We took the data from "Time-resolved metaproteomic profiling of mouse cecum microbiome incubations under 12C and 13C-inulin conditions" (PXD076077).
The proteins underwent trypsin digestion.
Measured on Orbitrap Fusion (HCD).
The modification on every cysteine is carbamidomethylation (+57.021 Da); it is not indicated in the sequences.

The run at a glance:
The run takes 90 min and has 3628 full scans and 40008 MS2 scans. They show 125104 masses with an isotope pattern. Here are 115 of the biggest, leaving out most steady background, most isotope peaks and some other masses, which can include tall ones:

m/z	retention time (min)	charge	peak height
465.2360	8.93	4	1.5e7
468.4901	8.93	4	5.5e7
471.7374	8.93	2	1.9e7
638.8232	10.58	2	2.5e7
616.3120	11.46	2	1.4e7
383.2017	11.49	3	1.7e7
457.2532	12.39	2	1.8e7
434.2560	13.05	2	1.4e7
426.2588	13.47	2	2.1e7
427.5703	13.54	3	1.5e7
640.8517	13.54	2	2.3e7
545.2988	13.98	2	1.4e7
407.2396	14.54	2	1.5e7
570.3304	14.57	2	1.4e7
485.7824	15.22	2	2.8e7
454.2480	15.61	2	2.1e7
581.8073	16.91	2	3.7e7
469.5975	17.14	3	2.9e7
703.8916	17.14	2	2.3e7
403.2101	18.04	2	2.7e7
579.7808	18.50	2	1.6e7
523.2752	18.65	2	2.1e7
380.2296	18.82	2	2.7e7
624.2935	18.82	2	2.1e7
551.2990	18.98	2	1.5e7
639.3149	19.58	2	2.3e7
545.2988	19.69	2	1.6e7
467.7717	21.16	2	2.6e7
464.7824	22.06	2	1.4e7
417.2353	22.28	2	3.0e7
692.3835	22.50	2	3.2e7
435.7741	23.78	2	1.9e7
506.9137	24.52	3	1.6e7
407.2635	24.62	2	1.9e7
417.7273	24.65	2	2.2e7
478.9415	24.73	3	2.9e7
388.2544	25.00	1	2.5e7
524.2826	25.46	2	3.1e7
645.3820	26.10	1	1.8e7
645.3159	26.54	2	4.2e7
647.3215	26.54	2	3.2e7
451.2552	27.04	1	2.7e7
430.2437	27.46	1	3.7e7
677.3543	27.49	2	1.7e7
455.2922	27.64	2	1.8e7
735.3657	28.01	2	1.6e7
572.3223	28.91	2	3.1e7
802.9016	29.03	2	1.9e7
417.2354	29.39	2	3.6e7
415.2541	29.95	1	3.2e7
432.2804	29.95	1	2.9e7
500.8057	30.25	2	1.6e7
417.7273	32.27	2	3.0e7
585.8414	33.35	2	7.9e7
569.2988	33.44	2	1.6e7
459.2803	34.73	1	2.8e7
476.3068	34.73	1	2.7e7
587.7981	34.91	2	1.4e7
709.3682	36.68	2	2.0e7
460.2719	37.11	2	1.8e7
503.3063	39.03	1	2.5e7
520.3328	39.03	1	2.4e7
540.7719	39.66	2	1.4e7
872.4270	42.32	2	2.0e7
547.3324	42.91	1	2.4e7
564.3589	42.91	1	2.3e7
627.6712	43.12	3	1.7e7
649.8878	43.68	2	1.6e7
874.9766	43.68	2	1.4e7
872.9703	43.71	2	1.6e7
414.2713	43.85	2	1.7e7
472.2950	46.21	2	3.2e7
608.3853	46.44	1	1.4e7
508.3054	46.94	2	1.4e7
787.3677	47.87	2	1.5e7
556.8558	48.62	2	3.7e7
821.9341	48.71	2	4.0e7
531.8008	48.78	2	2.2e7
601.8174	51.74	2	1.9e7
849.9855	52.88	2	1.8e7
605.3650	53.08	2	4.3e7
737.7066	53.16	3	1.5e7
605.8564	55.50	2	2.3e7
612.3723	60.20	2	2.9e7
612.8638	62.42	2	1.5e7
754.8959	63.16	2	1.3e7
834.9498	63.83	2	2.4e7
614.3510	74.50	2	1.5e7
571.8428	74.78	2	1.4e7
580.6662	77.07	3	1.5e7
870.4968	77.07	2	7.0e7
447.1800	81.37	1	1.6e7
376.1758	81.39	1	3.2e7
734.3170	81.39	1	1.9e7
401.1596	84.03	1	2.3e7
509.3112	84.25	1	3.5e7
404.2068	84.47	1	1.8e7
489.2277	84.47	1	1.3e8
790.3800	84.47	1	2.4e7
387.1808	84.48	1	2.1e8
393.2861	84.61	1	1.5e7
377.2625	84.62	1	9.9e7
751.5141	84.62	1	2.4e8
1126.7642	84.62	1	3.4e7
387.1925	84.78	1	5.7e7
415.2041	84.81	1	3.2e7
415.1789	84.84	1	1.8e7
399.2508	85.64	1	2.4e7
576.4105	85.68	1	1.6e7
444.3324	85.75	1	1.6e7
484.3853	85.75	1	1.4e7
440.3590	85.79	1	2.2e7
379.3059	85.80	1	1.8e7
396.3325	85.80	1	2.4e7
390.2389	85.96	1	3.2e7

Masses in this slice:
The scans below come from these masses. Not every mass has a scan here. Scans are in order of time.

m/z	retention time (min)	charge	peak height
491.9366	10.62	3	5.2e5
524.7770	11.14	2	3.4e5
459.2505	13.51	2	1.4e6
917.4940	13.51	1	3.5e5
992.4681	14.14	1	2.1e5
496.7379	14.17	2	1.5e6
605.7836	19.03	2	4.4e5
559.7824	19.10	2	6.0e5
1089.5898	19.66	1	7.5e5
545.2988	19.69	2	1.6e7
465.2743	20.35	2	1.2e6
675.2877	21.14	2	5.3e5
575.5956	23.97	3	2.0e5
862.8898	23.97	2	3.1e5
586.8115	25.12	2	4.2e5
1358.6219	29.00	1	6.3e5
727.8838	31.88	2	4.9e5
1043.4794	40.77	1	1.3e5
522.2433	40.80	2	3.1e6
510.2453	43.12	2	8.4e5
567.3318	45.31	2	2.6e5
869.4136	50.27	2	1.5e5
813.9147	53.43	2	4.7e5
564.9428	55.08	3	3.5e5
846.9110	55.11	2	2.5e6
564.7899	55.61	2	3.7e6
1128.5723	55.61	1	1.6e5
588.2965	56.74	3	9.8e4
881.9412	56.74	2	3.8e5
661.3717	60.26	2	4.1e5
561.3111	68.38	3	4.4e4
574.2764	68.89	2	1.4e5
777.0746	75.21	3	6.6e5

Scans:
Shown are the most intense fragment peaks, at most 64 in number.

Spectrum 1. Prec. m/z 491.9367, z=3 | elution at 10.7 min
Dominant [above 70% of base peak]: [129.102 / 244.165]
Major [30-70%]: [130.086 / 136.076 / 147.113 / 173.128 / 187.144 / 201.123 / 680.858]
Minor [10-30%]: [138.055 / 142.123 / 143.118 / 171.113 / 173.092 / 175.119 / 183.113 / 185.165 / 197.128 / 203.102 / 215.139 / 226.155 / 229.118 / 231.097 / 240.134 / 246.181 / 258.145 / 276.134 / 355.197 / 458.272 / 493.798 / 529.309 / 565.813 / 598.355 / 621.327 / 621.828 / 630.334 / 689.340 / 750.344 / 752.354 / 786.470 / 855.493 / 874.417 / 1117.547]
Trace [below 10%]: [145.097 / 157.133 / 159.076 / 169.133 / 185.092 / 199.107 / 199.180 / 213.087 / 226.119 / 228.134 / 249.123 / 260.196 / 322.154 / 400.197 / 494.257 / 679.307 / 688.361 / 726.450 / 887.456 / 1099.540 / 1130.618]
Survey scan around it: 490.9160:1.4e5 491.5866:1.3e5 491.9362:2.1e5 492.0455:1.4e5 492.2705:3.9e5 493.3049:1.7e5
Best candidate: ITEFQEKPKEPK - 99%
Peaks accounted for: 129.10 -> y1-H2O, 244.17 -> y2, 680.86 -> y11(2+), 147.11 -> y1, 187.14 -> a2, 130.09 -> y1-NH3, 598.36 -> y5, 215.14 -> b2, 565.81 -> y9(2+), 630.33 -> y10(2+), 226.16 -> y2-H2O, 355.20 -> y3-H2O, 855.49 -> y7, 621.83 -> y10-H2O(2+) iso1, 197.13 -> b2-H2O, 621.33 -> y10-H2O(2+), 726.45 -> y6, 1130.62 -> y9

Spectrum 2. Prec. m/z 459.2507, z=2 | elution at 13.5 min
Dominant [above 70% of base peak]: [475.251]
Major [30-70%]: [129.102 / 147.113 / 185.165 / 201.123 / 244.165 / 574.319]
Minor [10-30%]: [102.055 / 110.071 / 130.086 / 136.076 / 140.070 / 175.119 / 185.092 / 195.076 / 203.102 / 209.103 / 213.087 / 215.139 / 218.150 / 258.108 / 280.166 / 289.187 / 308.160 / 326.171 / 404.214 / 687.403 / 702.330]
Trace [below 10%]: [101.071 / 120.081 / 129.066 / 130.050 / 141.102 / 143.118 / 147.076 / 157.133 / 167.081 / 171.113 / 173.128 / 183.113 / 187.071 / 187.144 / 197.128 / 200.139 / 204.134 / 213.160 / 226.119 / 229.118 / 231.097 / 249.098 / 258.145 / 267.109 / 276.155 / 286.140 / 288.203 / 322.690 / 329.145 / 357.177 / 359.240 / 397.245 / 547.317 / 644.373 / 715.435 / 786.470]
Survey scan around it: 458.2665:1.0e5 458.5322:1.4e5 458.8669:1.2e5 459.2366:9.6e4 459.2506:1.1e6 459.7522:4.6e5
Best candidate: ETLVADAAK - 99%
Peaks accounted for: 475.25 -> y5, 574.32 -> y6, 129.10 -> y1-H2O, 201.12 -> y2-NH3, 147.11 -> y1, 185.17 -> int LV-CO, 687.40 -> y7, 289.19 -> y3, 130.09 -> y1-NH3, 218.15 -> y2, 404.21 -> y4, 213.09 -> b2-H2O, 203.10 -> a2, 258.11 -> int ADA, 326.17 -> b3-H2O, 215.14 -> int TL, 102.06 -> a1, 187.14 -> int TL-CO, 200.14 -> y2-H2O, 143.12 -> int VA-CO, 213.16 -> int LV, 171.11 -> int VA, 329.15 -> int ADAA, 231.10 -> b2, 197.13 -> int TL-H2O, 357.18 -> int VADA, 187.07 -> int AD, 286.14 -> int VAD

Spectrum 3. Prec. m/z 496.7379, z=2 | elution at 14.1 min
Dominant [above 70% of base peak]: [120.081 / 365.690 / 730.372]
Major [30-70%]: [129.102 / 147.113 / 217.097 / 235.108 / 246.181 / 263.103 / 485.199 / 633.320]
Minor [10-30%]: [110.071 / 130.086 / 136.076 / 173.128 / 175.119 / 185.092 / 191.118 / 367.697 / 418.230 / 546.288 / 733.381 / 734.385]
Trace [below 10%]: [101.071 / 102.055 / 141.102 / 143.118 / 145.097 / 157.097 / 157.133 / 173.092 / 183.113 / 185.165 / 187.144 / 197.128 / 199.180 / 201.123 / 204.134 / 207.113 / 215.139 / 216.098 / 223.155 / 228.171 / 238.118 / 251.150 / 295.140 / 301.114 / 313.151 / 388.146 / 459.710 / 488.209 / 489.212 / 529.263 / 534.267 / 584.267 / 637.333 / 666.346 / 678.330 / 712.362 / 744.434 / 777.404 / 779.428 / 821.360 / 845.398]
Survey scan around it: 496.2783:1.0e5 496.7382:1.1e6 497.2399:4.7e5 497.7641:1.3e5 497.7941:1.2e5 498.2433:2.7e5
Best candidate: FDPSQGDVK - 99%
Peaks accounted for: 730.37 -> y7, 120.08 -> imm. F, 365.69 -> y7(2+), 246.18 -> y2, 235.11 -> a2, 485.20 -> int PSQGD, 129.10 -> y1-H2O, 633.32 -> y6, 147.11 -> y1, 263.10 -> b2, 130.09 -> y1-NH3, 185.09 -> int PS, 418.23 -> y4, 546.29 -> y5, 157.10 -> int PS-CO, 216.10 -> int SQ, 295.14 -> int PSQ-H2O, 584.27 -> int PSQGDV, 301.11 -> int QGD, 529.26 -> y5-NH3, 845.40 -> y8, 388.15 -> int SQGD, 228.17 -> y2-H2O, 712.36 -> y7-H2O, 101.07 -> imm. Q, 313.15 -> int PSQ

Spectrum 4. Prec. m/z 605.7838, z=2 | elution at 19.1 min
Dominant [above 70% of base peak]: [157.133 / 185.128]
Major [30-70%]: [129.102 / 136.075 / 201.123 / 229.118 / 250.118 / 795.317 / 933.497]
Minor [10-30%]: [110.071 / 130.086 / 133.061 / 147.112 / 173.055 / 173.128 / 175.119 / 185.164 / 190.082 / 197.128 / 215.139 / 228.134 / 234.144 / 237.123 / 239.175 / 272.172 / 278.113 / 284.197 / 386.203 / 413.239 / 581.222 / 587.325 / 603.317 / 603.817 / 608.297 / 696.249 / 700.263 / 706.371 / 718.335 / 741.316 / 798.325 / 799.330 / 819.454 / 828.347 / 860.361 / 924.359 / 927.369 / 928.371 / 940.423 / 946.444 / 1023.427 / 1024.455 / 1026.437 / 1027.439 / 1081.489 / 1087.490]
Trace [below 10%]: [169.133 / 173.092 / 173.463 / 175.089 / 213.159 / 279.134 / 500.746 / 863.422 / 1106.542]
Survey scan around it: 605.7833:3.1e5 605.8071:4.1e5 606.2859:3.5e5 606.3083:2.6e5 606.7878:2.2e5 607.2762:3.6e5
Best candidate: YTDLTDTEPR - 80%
Peaks accounted for: 136.08 -> imm. Y, 946.44 -> y8, 237.12 -> a2, 175.12 -> y1, 718.34 -> y6, 272.17 -> y2
Apparently also in the isolation window: ALVEVDGDM[Oxidation]DK [z=2] - 147.11 -> y1, 185.13 -> b2, 284.20 -> b3, 413.24 -> b4, 581.22 -> y5, 696.25 -> y6, 795.32 -> y7, 924.36 -> y8, 1023.43 -> y9

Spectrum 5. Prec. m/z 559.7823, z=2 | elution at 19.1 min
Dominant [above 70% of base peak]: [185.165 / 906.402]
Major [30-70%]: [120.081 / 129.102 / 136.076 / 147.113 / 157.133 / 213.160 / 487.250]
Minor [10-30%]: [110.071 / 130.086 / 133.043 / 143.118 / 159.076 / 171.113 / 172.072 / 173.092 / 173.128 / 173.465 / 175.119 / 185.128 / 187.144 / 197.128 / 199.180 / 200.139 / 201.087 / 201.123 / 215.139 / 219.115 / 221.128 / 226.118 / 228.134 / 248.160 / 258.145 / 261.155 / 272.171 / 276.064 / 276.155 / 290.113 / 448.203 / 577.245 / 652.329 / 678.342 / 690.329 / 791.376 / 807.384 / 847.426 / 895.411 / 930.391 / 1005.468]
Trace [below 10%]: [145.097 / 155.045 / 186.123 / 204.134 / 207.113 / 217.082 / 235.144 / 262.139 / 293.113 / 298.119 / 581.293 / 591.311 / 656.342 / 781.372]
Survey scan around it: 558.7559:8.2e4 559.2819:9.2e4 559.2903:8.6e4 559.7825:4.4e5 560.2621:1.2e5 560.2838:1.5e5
Best candidate: LVDTLEGDEK - 99%
Peaks accounted for: 185.17 -> a2, 906.40 -> y8, 129.10 -> y1-H2O, 147.11 -> y1, 213.16 -> b2, 130.09 -> y1-NH3, 791.38 -> y7, 1005.47 -> y9, 690.33 -> y6, 448.20 -> y4, 577.25 -> y5, 276.16 -> y2, 258.15 -> y2-H2O

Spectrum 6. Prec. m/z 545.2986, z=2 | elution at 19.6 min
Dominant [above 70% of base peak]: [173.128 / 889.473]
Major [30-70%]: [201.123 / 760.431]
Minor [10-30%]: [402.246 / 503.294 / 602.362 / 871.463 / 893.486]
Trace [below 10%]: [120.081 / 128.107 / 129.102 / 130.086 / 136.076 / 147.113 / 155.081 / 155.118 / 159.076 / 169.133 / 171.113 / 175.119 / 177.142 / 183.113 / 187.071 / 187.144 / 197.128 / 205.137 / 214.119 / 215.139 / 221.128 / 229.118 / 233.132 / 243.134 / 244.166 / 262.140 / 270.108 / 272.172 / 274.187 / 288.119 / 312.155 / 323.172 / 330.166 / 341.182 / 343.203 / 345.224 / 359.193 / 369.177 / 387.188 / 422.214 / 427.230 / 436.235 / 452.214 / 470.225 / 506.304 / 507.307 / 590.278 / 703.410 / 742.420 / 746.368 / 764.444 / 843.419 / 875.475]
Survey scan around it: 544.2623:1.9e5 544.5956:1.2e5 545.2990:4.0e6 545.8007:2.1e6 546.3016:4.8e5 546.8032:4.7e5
Best candidate: TVEGTVTGAVR - 99%
Peaks accounted for: 173.13 -> a2, 889.47 -> y9, 201.12 -> b2, 760.43 -> y8, 503.29 -> y5, 602.36 -> y6, 402.25 -> y4, 871.46 -> y9-H2O, 703.41 -> y7, 175.12 -> y1, 330.17 -> b3, 470.23 -> b5-H2O, 229.12 -> int VE, 742.42 -> y8-H2O, 369.18 -> b4-H2O, 270.11 -> int EGT-H2O, 183.11 -> b2-H2O, 288.12 -> int EGT, 274.19 -> y2, 343.20 -> y7-H2O(2+), 312.16 -> b3-H2O, 387.19 -> b4, 171.11 -> int AV, 436.24 -> y9-H2O(2+), 159.08 -> int GT, 187.07 -> int EG, 345.22 -> y3, 359.19 -> a4

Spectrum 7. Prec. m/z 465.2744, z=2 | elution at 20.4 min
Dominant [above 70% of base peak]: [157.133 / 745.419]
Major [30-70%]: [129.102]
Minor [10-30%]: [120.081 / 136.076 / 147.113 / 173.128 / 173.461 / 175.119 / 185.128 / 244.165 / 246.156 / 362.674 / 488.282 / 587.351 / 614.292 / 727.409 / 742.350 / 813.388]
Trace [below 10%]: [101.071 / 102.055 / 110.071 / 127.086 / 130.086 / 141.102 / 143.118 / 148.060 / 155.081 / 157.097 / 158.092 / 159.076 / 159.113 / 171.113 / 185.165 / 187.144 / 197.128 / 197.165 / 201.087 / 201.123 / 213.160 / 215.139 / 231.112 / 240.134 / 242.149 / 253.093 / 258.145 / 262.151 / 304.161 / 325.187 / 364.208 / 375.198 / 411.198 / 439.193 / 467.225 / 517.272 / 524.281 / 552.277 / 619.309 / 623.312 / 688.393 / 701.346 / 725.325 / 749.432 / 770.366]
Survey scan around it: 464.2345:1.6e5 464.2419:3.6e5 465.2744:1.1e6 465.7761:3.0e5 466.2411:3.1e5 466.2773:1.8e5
Best candidate: AIGTVIEAR - 99%
Peaks accounted for: 157.13 -> a2, 745.42 -> y7, 175.12 -> y1, 185.13 -> b2, 587.35 -> y5, 488.28 -> y4, 246.16 -> y2, 173.13 -> int TV-CO, 727.41 -> y7-H2O, 688.39 -> y6, 201.12 -> int TV, 143.12 -> int IG-CO, 375.20 -> y3, 185.17 -> int VI-CO, 364.21 -> y7-H2O(2+), 258.15 -> int GTV, 240.13 -> int GTV-H2O, 159.08 -> int GT, 158.09 -> y1-NH3, 102.06 -> imm. E, 325.19 -> b4-H2O, 242.15 -> b3, 171.11 -> int IG, 201.09 -> int EA, 213.16 -> int VI

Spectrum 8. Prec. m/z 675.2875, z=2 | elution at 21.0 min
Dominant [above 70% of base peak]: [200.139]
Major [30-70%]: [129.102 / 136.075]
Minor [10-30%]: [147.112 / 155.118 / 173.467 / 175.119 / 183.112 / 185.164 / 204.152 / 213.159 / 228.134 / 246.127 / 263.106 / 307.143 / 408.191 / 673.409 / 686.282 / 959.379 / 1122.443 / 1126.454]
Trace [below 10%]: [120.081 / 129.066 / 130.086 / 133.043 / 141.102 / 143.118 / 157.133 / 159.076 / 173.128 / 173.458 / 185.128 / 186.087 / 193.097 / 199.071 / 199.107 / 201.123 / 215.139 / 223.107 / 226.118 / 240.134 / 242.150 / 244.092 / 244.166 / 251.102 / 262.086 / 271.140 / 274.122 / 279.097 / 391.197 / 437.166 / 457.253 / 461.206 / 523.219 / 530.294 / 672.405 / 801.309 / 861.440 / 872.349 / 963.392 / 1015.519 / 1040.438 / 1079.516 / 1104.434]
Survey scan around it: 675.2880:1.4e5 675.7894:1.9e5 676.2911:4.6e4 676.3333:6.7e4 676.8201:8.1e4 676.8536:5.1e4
Best candidate: NIYSADYDTCK - 99%
Peaks accounted for: 200.14 -> a2, 136.08 -> imm. Y, 129.10 -> y1-H2O, 1122.44 -> y9, 228.13 -> b2, 959.38 -> y8, 408.19 -> y3, 147.11 -> y1, 307.14 -> y2, 686.28 -> y5, 523.22 -> y4, 262.09 -> int TC, 872.35 -> y7, 251.10 -> int YS, 130.09 -> y1-NH3, 801.31 -> y6, 461.21 -> b4-NH3, 391.20 -> b3, 159.08 -> int SA, 133.04 -> imm. C(cam), 223.11 -> int YS-CO, 279.10 -> int DY, 437.17 -> int YSAD, 1104.43 -> y9-H2O

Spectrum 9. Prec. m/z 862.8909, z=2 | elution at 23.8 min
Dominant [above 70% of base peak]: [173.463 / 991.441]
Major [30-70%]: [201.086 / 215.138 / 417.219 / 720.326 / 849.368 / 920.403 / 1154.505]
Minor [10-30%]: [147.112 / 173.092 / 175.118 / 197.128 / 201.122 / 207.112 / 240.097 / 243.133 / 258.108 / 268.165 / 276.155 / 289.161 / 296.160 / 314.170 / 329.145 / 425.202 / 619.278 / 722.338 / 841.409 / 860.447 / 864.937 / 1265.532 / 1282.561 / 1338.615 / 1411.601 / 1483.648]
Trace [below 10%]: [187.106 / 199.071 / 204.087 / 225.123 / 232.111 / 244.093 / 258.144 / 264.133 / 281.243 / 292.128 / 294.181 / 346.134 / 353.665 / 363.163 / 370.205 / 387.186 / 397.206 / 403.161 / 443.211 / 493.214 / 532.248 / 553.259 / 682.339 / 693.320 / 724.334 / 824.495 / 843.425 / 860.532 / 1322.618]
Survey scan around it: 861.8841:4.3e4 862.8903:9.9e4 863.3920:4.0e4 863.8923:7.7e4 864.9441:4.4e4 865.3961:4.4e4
Best candidate: ELAEQYAAETSDQNR - 99%
Peaks accounted for: 991.44 -> y9, 920.40 -> y8, 1154.51 -> y10, 215.14 -> a2, 201.09 -> int AE, 417.22 -> y3, 720.33 -> y6, 849.37 -> y7, 175.12 -> y1, 243.13 -> b2, 1282.56 -> y11, 329.15 -> int AEQ, 619.28 -> y5, 1411.60 -> y12, 296.16 -> b3-H2O, 425.20 -> b4-H2O, 314.17 -> b3, 258.11 -> int EQ, 240.10 -> int EQ-H2O, 1265.53 -> y11-NH3, 289.16 -> y2, 173.09 -> int AE-CO, 225.12 -> b2-H2O, 532.25 -> y4, 443.21 -> b4, 553.26 -> b5-H2O, 363.16 -> int QYA, 264.13 -> int QY-CO, 244.09 -> int DQ, 292.13 -> int QY

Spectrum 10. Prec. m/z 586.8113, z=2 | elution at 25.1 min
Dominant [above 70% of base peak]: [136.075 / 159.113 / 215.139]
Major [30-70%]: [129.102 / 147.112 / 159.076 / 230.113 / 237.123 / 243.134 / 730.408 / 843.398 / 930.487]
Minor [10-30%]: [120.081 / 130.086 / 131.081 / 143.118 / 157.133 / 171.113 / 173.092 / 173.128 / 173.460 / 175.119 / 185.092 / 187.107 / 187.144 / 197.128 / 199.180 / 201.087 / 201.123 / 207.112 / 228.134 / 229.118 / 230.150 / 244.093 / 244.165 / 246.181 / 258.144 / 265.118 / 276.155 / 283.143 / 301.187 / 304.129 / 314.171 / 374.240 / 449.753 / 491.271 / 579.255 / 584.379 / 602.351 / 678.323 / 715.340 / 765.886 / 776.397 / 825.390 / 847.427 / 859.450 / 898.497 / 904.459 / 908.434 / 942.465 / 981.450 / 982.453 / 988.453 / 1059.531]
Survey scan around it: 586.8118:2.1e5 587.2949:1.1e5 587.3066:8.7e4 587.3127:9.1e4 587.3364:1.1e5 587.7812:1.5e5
Best candidate: LEAEGAEVNLK - 99%
Peaks accounted for: 215.14 -> a2, 930.49 -> y9, 129.10 -> y1-H2O, 243.13 -> b2, 147.11 -> y1, 730.41 -> y7, 130.09 -> y1-NH3, 859.45 -> y8, 314.17 -> b3, 374.24 -> y3, 1059.53 -> y10, 602.35 -> y5
Apparently also in the isolation window: TGAVQEYTFR [z=2] - 159.08 -> b2, 175.12 -> y1, 230.11 -> b3, 715.34 -> y5, 843.40 -> y6, 942.47 -> y7

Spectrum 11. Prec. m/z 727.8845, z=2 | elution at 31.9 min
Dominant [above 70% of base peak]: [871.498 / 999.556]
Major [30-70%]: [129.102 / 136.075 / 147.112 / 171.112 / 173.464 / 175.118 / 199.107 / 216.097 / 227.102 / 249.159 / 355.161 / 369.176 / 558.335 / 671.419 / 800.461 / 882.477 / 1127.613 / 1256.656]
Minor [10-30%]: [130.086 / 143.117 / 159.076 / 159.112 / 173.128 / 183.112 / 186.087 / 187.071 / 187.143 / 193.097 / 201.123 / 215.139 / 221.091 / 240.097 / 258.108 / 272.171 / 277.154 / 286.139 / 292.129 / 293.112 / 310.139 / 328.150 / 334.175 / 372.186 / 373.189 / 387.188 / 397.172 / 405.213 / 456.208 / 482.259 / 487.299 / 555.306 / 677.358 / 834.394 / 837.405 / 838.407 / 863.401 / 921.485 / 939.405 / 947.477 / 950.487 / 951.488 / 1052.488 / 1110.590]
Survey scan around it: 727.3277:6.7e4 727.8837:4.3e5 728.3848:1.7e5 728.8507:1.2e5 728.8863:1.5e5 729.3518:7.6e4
Best candidate: TPEQQAELANVVR - 99%
Peaks accounted for: 871.50 -> y8, 999.56 -> y9, 800.46 -> y7, 1127.61 -> y10, 171.11 -> a2, 175.12 -> y1, 199.11 -> b2, 558.34 -> y5, 671.42 -> y6, 1256.66 -> y11, 355.16 -> int PEQ, 310.14 -> b3-H2O, 677.36 -> y12(2+), 328.15 -> b3, 456.21 -> b4, 1110.59 -> y10-NH3, 487.30 -> y4, 555.31 -> y10-H2O(2+)

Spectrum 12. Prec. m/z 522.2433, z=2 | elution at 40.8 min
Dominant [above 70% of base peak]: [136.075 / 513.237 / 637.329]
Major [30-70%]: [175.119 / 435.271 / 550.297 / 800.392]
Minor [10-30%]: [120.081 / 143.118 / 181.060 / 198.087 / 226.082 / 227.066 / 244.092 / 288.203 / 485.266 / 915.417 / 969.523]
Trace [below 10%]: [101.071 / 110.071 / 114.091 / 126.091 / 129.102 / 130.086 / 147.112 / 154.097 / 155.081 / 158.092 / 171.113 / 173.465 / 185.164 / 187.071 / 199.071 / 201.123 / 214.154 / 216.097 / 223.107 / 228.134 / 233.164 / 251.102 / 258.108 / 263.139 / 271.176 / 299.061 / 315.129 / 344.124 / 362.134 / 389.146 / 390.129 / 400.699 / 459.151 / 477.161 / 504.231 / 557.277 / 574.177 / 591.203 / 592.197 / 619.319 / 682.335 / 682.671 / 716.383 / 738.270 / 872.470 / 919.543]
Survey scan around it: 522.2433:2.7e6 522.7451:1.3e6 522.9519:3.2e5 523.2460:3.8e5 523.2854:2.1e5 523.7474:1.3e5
Best candidate: QDYSDFLR - 99%
Peaks accounted for: 136.08 -> imm. Y, 513.24 -> precursor-H2O(2+), 637.33 -> y5, 435.27 -> y3, 800.39 -> y6, 550.30 -> y4, 175.12 -> y1, 226.08 -> b2-H2O, 288.20 -> y2, 915.42 -> y7, 244.09 -> b2, 227.07 -> b2-NH3, 120.08 -> imm. F, 591.20 -> b5-H2O, 101.07 -> a1, 251.10 -> int YS, 390.13 -> b3-NH3, 223.11 -> int YS-CO, 216.10 -> a2, 619.32 -> y5-H2O, 158.09 -> y1-NH3, 477.16 -> b4-NH3, 400.70 -> y6(2+), 271.18 -> y2-NH3, 389.15 -> b3-H2O, 738.27 -> b6-H2O

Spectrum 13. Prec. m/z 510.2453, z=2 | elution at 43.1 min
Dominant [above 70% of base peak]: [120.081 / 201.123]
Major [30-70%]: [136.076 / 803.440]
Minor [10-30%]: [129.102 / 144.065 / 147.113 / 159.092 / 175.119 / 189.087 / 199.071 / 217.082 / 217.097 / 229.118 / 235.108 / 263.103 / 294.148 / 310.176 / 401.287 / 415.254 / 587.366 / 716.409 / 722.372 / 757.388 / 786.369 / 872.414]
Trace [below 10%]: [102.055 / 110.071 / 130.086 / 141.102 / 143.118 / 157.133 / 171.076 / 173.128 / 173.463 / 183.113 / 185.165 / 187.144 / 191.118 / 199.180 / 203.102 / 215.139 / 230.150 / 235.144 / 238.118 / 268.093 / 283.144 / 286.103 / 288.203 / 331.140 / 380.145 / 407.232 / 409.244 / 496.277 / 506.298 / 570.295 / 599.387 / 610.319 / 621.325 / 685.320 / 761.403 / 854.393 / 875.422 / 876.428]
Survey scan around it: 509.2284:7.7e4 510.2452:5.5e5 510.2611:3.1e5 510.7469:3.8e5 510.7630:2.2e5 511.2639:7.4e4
Best candidate: FDFNSVYK - 99%
Peaks accounted for: 120.08 -> imm. F, 136.08 -> imm. Y, 757.39 -> y6, 129.10 -> y1-H2O, 235.11 -> a2, 872.41 -> y7, 310.18 -> y2, 147.11 -> y1, 263.10 -> b2, 130.09 -> y1-NH3, 610.32 -> y5, 496.28 -> y4, 409.24 -> y3

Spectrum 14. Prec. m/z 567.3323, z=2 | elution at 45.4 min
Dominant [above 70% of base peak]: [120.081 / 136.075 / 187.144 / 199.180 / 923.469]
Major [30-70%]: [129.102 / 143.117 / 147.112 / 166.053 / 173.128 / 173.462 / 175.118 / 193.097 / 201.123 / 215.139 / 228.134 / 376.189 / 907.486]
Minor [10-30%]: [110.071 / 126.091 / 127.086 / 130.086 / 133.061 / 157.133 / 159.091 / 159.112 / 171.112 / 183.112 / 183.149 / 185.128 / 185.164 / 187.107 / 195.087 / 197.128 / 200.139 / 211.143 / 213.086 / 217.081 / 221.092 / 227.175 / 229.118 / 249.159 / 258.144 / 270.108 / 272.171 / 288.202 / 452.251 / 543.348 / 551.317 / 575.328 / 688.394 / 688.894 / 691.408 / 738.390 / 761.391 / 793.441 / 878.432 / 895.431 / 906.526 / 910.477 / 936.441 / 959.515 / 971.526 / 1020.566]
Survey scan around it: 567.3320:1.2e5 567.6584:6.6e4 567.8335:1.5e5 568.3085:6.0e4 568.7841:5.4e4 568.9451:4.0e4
Best candidate: ILNEIVAYAK - 99%
Peaks accounted for: 136.08 -> imm. Y, 199.18 -> a2, 129.10 -> y1-H2O, 147.11 -> y1, 907.49 -> y8, 201.12 -> y2-NH3, 227.18 -> b2, 200.14 -> y2-H2O, 130.09 -> y1-NH3, 793.44 -> y7, 452.25 -> y4, 551.32 -> y5, 1020.57 -> y9

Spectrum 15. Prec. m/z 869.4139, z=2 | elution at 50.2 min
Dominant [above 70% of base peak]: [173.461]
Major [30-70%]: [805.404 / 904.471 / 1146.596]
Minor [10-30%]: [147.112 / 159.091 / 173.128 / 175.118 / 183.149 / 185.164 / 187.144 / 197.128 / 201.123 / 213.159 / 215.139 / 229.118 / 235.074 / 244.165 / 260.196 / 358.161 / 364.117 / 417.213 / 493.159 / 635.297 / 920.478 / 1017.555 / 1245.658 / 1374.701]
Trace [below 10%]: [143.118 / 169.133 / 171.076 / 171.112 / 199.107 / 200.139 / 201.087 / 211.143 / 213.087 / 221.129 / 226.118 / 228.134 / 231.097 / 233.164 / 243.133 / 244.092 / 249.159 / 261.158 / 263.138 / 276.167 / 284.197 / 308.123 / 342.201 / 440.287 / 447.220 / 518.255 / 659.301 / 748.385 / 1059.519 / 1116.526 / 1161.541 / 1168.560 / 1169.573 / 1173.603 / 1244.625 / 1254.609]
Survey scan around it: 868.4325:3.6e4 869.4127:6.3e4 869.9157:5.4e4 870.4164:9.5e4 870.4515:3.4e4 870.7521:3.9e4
Best candidate: M[Oxidation]SEEVELVGLTEETR - 99%
Peaks accounted for: 805.40 -> y7, 1146.60 -> y10, 904.47 -> y8, 1017.56 -> y9, 235.07 -> b2, 493.16 -> b4, 1245.66 -> y11, 364.12 -> b3, 175.12 -> y1, 1374.70 -> y12, 635.30 -> y5, 358.16 -> int EEV, 748.39 -> y6, 171.08 -> b2-CH4SO, 276.17 -> y2, 342.20 -> int VEL

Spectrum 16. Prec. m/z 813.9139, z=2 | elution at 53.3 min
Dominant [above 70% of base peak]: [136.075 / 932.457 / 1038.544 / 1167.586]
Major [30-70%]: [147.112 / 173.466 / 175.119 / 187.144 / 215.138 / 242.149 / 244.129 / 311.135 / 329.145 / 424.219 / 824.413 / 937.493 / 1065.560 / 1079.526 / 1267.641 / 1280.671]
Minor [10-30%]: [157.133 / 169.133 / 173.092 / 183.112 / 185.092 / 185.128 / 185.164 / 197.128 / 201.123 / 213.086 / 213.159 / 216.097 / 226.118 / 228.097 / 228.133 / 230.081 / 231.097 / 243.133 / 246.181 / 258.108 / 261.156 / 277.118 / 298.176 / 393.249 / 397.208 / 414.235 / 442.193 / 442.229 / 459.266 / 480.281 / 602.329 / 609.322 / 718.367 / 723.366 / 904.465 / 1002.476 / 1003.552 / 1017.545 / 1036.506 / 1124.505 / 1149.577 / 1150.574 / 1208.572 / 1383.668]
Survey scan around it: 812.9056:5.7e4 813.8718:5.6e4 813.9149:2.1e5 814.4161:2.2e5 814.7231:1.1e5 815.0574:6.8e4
Best candidate: SGTTLETLTNESFVK - 99%
Peaks accounted for: 1167.59 -> y10, 1038.54 -> y9, 824.41 -> y7, 329.15 -> b4-H2O, 147.11 -> y1, 1280.67 -> y11, 937.49 -> y8, 904.47 -> b9, 442.23 -> b5-H2O, 723.37 -> y6, 1150.57 -> y10-H2O iso1, 1149.58 -> y10-H2O, 480.28 -> y4, 228.10 -> b3-H2O, 393.25 -> y3, 246.18 -> y2, 609.32 -> y5

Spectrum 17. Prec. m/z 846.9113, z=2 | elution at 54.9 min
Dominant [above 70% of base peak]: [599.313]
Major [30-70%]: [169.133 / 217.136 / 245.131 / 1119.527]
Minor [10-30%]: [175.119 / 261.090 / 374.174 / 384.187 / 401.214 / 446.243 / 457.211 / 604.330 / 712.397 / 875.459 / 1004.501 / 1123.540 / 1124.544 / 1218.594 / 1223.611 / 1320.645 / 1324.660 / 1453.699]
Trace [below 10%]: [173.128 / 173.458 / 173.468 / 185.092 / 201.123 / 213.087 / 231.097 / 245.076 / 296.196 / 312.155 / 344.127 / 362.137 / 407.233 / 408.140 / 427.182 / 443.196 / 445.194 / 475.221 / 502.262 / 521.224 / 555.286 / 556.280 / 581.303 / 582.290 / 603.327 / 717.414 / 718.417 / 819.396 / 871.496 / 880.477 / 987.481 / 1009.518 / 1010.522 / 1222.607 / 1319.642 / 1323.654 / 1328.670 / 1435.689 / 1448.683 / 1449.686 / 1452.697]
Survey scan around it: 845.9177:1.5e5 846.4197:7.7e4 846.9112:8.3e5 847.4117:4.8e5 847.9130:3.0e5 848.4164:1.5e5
Best candidate: LMETVDEYIPTPER - 99%
Peaks accounted for: 599.31 -> y5, 217.14 -> a2, 1119.53 -> y9, 245.13 -> b2, 875.46 -> y7, 712.40 -> y6, 1004.50 -> y8, 401.21 -> y3, 175.12 -> y1, 457.21 -> b4-H2O, 1320.65 -> y11 iso1, 1218.59 -> y10, 384.19 -> y3-NH3, 374.17 -> b3, 261.09 -> int ME, 1449.69 -> y12 iso1, 1319.64 -> y11, 213.09 -> int ET-H2O, 344.13 -> int MET-H2O, 475.22 -> b4, 362.14 -> int MET, 1448.68 -> y12, 173.13 -> int TV-CO, 408.14 -> int DEY, 582.29 -> y5-NH3, 201.12 -> int TV, 556.28 -> b5-H2O, 581.30 -> y5-H2O, 231.10 -> int ET, 245.08 -> int DE, 445.19 -> int ETVD, 502.26 -> y4, 521.22 -> int DEYI, 987.48 -> y8-NH3

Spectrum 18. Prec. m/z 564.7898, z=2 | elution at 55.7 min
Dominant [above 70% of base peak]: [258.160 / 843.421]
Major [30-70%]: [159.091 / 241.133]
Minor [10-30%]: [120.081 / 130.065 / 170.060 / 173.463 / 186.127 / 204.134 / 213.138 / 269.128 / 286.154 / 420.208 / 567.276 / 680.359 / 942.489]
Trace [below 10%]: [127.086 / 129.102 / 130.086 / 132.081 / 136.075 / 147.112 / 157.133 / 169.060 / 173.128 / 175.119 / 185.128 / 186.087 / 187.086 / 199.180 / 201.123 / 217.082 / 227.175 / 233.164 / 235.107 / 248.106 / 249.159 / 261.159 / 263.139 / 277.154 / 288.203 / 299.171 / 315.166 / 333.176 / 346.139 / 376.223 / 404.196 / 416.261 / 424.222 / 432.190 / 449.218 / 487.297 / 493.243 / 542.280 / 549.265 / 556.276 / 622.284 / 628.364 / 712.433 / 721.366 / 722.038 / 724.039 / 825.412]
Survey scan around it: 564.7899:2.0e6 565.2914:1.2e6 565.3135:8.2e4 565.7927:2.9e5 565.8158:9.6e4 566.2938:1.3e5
Best candidate: WVYLFSEGK - 99%
Peaks accounted for: 258.16 -> a2, 843.42 -> y7, 159.09 -> imm. W, 286.15 -> b2, 567.28 -> y5, 680.36 -> y6, 942.49 -> y8, 420.21 -> y4, 204.13 -> y2, 120.08 -> imm. F, 136.08 -> imm. Y, 129.10 -> y1-H2O, 333.18 -> y3, 249.16 -> int YL-CO, 556.28 -> precursor-NH3(2+), 277.15 -> int YL, 315.17 -> y3-H2O, 449.22 -> b3, 147.11 -> y1, 424.22 -> int YLF, 130.09 -> y1-NH3, 549.27 -> y5-H2O, 233.16 -> int LF-CO, 235.11 -> int FS, 825.41 -> y7-H2O, 376.22 -> int VYL, 217.08 -> int SE, 263.14 -> int VY, 261.16 -> int LF

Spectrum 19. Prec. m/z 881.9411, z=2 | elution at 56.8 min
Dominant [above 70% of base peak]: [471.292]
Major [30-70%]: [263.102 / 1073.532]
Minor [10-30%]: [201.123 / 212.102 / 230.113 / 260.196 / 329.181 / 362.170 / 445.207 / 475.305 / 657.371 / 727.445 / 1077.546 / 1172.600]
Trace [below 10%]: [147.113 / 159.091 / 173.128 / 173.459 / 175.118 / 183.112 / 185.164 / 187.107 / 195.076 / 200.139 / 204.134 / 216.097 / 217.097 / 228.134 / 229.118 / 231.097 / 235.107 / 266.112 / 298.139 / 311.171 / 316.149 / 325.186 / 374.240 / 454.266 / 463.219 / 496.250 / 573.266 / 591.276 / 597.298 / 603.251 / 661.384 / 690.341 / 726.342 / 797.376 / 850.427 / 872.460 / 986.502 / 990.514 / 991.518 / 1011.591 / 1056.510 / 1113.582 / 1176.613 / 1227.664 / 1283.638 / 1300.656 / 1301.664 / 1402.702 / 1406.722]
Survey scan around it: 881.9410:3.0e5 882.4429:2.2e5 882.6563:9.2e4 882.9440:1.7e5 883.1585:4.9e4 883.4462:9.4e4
Best candidate: FDVTQVSNSQWPNIK - 99%
Peaks accounted for: 471.29 -> y4, 263.10 -> b2, 1073.53 -> y9, 230.11 -> int TQ, 201.12 -> int VT, 212.10 -> int PN, 657.37 -> y5, 362.17 -> b3, 1172.60 -> y10, 445.21 -> b4-H2O, 260.20 -> y2, 329.18 -> int VTQ, 147.11 -> y1, 325.19 -> int PNI, 235.11 -> a2, 463.22 -> b4, 454.27 -> y4-NH3, 986.50 -> y8, 872.46 -> y7, 591.28 -> b5, 573.27 -> b5-H2O, 173.13 -> int VT-CO, 228.13 -> int QV, 298.14 -> int DVT-H2O, 183.11 -> int VT-H2O, 374.24 -> y3, 1283.64 -> y11-NH3, 311.17 -> int VTQ-H2O, 1301.66 -> y11 iso1, 159.09 -> imm. W, 1300.66 -> y11, 316.15 -> int DVT, 187.11 -> int VS, 216.10 -> int SQ, 200.14 -> int QV-CO, 690.34 -> b6, 1056.51 -> y9-NH3

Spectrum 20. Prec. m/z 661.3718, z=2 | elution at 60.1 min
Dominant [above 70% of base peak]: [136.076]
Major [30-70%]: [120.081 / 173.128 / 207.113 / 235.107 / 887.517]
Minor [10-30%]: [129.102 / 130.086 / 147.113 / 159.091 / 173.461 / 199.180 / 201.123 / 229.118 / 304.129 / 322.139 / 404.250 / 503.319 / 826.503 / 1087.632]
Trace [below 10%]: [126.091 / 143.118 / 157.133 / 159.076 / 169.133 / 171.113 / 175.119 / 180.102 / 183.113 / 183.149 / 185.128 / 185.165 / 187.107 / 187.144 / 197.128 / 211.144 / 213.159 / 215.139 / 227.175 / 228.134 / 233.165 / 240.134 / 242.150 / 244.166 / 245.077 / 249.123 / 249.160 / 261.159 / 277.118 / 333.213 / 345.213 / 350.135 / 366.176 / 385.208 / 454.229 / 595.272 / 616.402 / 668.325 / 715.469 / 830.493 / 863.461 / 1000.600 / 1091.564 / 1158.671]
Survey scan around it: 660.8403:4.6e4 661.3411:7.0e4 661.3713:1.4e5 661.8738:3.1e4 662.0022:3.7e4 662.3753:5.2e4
Best candidate: YASIGDVIVASVK - 99%
Peaks accounted for: 136.08 -> imm. Y, 207.11 -> a2, 887.52 -> y9, 173.13 -> int SI-CO, 235.11 -> b2, 201.12 -> int SI, 304.13 -> b3-H2O, 1087.63 -> y11, 129.10 -> y1-H2O, 322.14 -> b3, 147.11 -> y1, 503.32 -> y5, 130.09 -> y1-NH3, 404.25 -> y4, 143.12 -> int IG-CO, 616.40 -> y6, 185.17 -> int VI-CO, 183.11 -> int SI-H2O, 333.21 -> y3, 1000.60 -> y10, 385.21 -> int IGDV, 1158.67 -> y12, 213.16 -> int VI, 715.47 -> y7, 159.08 -> int AS, 171.11 -> int IG, 187.11 -> int SV, 830.49 -> y8

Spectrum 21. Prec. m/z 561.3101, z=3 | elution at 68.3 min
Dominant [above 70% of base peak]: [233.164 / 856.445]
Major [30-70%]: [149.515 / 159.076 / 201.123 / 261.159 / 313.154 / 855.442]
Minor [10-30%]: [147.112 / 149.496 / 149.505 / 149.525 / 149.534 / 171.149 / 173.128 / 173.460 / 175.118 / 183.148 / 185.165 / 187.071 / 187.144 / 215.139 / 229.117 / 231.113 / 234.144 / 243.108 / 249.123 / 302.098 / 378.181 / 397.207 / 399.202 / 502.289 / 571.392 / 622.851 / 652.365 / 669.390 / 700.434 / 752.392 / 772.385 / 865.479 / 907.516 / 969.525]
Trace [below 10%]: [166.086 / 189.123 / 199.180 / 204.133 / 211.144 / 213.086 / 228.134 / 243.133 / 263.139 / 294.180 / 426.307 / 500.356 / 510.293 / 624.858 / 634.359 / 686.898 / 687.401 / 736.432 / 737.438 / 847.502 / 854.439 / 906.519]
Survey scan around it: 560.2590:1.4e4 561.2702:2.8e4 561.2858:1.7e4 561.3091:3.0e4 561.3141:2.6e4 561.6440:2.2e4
Best candidate: KAIIENLQDFLYSK - 90%
Peaks accounted for: 147.11 -> y1, 652.37 -> b6-NH3, 772.39 -> y6, 669.39 -> b6, 397.21 -> y3, 378.18 -> y6-NH3(2+), 234.14 -> y2, 634.36 -> b11-H2O(2+), 510.29 -> y4, 426.31 -> b4

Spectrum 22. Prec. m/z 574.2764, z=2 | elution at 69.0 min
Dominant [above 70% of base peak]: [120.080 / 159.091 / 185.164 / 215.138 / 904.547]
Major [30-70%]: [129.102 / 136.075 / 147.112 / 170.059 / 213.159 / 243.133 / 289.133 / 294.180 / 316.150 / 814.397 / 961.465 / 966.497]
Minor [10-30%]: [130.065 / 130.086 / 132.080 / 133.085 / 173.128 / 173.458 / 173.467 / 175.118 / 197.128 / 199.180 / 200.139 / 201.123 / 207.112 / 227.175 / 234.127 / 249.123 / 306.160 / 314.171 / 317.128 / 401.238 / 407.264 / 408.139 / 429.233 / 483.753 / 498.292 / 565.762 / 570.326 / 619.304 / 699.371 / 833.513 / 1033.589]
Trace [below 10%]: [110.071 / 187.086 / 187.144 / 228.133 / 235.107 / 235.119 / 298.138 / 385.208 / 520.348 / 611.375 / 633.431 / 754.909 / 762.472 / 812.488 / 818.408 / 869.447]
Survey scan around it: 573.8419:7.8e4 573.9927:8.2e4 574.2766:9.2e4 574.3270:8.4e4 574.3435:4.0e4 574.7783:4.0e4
Best candidate: WFDEYLFK - 99%
Peaks accounted for: 159.09 -> imm. W, 120.08 -> imm. F, 294.18 -> y2, 136.08 -> imm. Y, 147.11 -> y1, 814.40 -> y6, 961.47 -> y7, 129.10 -> y1-H2O, 407.26 -> y3, 306.16 -> a2, 130.09 -> y1-NH3, 408.14 -> int DEY, 699.37 -> y5, 565.76 -> precursor-NH3(2+), 570.33 -> y4

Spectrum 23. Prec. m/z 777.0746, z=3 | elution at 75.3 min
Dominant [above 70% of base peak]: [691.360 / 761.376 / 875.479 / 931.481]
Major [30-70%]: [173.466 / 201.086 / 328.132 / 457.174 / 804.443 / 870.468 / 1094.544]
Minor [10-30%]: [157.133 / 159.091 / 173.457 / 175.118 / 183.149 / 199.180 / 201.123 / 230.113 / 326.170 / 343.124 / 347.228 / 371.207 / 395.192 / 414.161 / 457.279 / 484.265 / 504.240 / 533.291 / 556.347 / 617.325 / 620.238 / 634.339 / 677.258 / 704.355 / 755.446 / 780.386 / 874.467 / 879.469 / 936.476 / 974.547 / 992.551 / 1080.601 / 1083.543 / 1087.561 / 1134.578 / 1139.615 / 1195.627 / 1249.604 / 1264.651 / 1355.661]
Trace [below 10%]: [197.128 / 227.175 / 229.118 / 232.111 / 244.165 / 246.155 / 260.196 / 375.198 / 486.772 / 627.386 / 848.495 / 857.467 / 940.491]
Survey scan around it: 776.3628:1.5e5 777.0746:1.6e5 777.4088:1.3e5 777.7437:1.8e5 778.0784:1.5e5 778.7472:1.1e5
Best candidate: VPVFIAQDPLDCVAIGTGESLK - 99%
Peaks accounted for: 875.48 -> y9, 691.36 -> y7, 870.47 -> b8, 804.44 -> y8, 556.35 -> b5, 326.17 -> int DPL, 634.34 -> y6, 755.45 -> b7, 533.29 -> y5, 1195.63 -> b11, 974.55 -> y10, 347.23 -> y3, 1134.58 -> y11, 1080.60 -> b10, 457.28 -> int PVFI, 1355.66 -> b12, 1249.60 -> y12, 260.20 -> y2, 627.39 -> b6, 197.13 -> b2, 857.47 -> y9-H2O

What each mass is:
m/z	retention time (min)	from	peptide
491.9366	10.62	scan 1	ITEFQEKPKEPK
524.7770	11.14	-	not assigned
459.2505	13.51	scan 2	ETLVADAAK
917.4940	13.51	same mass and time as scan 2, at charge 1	ETLVADAAK
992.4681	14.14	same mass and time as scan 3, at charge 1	FDPSQGDVK
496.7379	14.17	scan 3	FDPSQGDVK
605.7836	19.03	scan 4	YTDLTDTEPR (uncertain)
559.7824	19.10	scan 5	LVDTLEGDEK
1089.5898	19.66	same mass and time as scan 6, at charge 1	TVEGTVTGAVR
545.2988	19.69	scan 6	TVEGTVTGAVR
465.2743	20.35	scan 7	AIGTVIEAR
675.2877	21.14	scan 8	NIYSADYDTCK
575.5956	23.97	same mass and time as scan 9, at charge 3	ELAEQYAAETSDQNR
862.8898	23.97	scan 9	ELAEQYAAETSDQNR
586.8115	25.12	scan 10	LEAEGAEVNLK
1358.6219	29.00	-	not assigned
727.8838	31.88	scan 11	TPEQQAELANVVR
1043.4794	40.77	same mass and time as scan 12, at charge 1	QDYSDFLR
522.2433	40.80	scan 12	QDYSDFLR
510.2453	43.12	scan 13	FDFNSVYK
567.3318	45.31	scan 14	ILNEIVAYAK
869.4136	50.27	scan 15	M[Oxidation]SEEVELVGLTEETR
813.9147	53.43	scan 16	SGTTLETLTNESFVK
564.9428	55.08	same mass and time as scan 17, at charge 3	LMETVDEYIPTPER
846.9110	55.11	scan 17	LMETVDEYIPTPER
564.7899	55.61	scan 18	WVYLFSEGK
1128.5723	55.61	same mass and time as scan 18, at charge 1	WVYLFSEGK
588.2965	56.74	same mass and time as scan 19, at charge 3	FDVTQVSNSQWPNIK
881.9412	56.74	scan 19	FDVTQVSNSQWPNIK
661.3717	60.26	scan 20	YASIGDVIVASVK
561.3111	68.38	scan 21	KAIIENLQDFLYSK
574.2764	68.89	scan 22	WFDEYLFK
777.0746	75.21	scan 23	VPVFIAQDPLDCVAIGTGESLK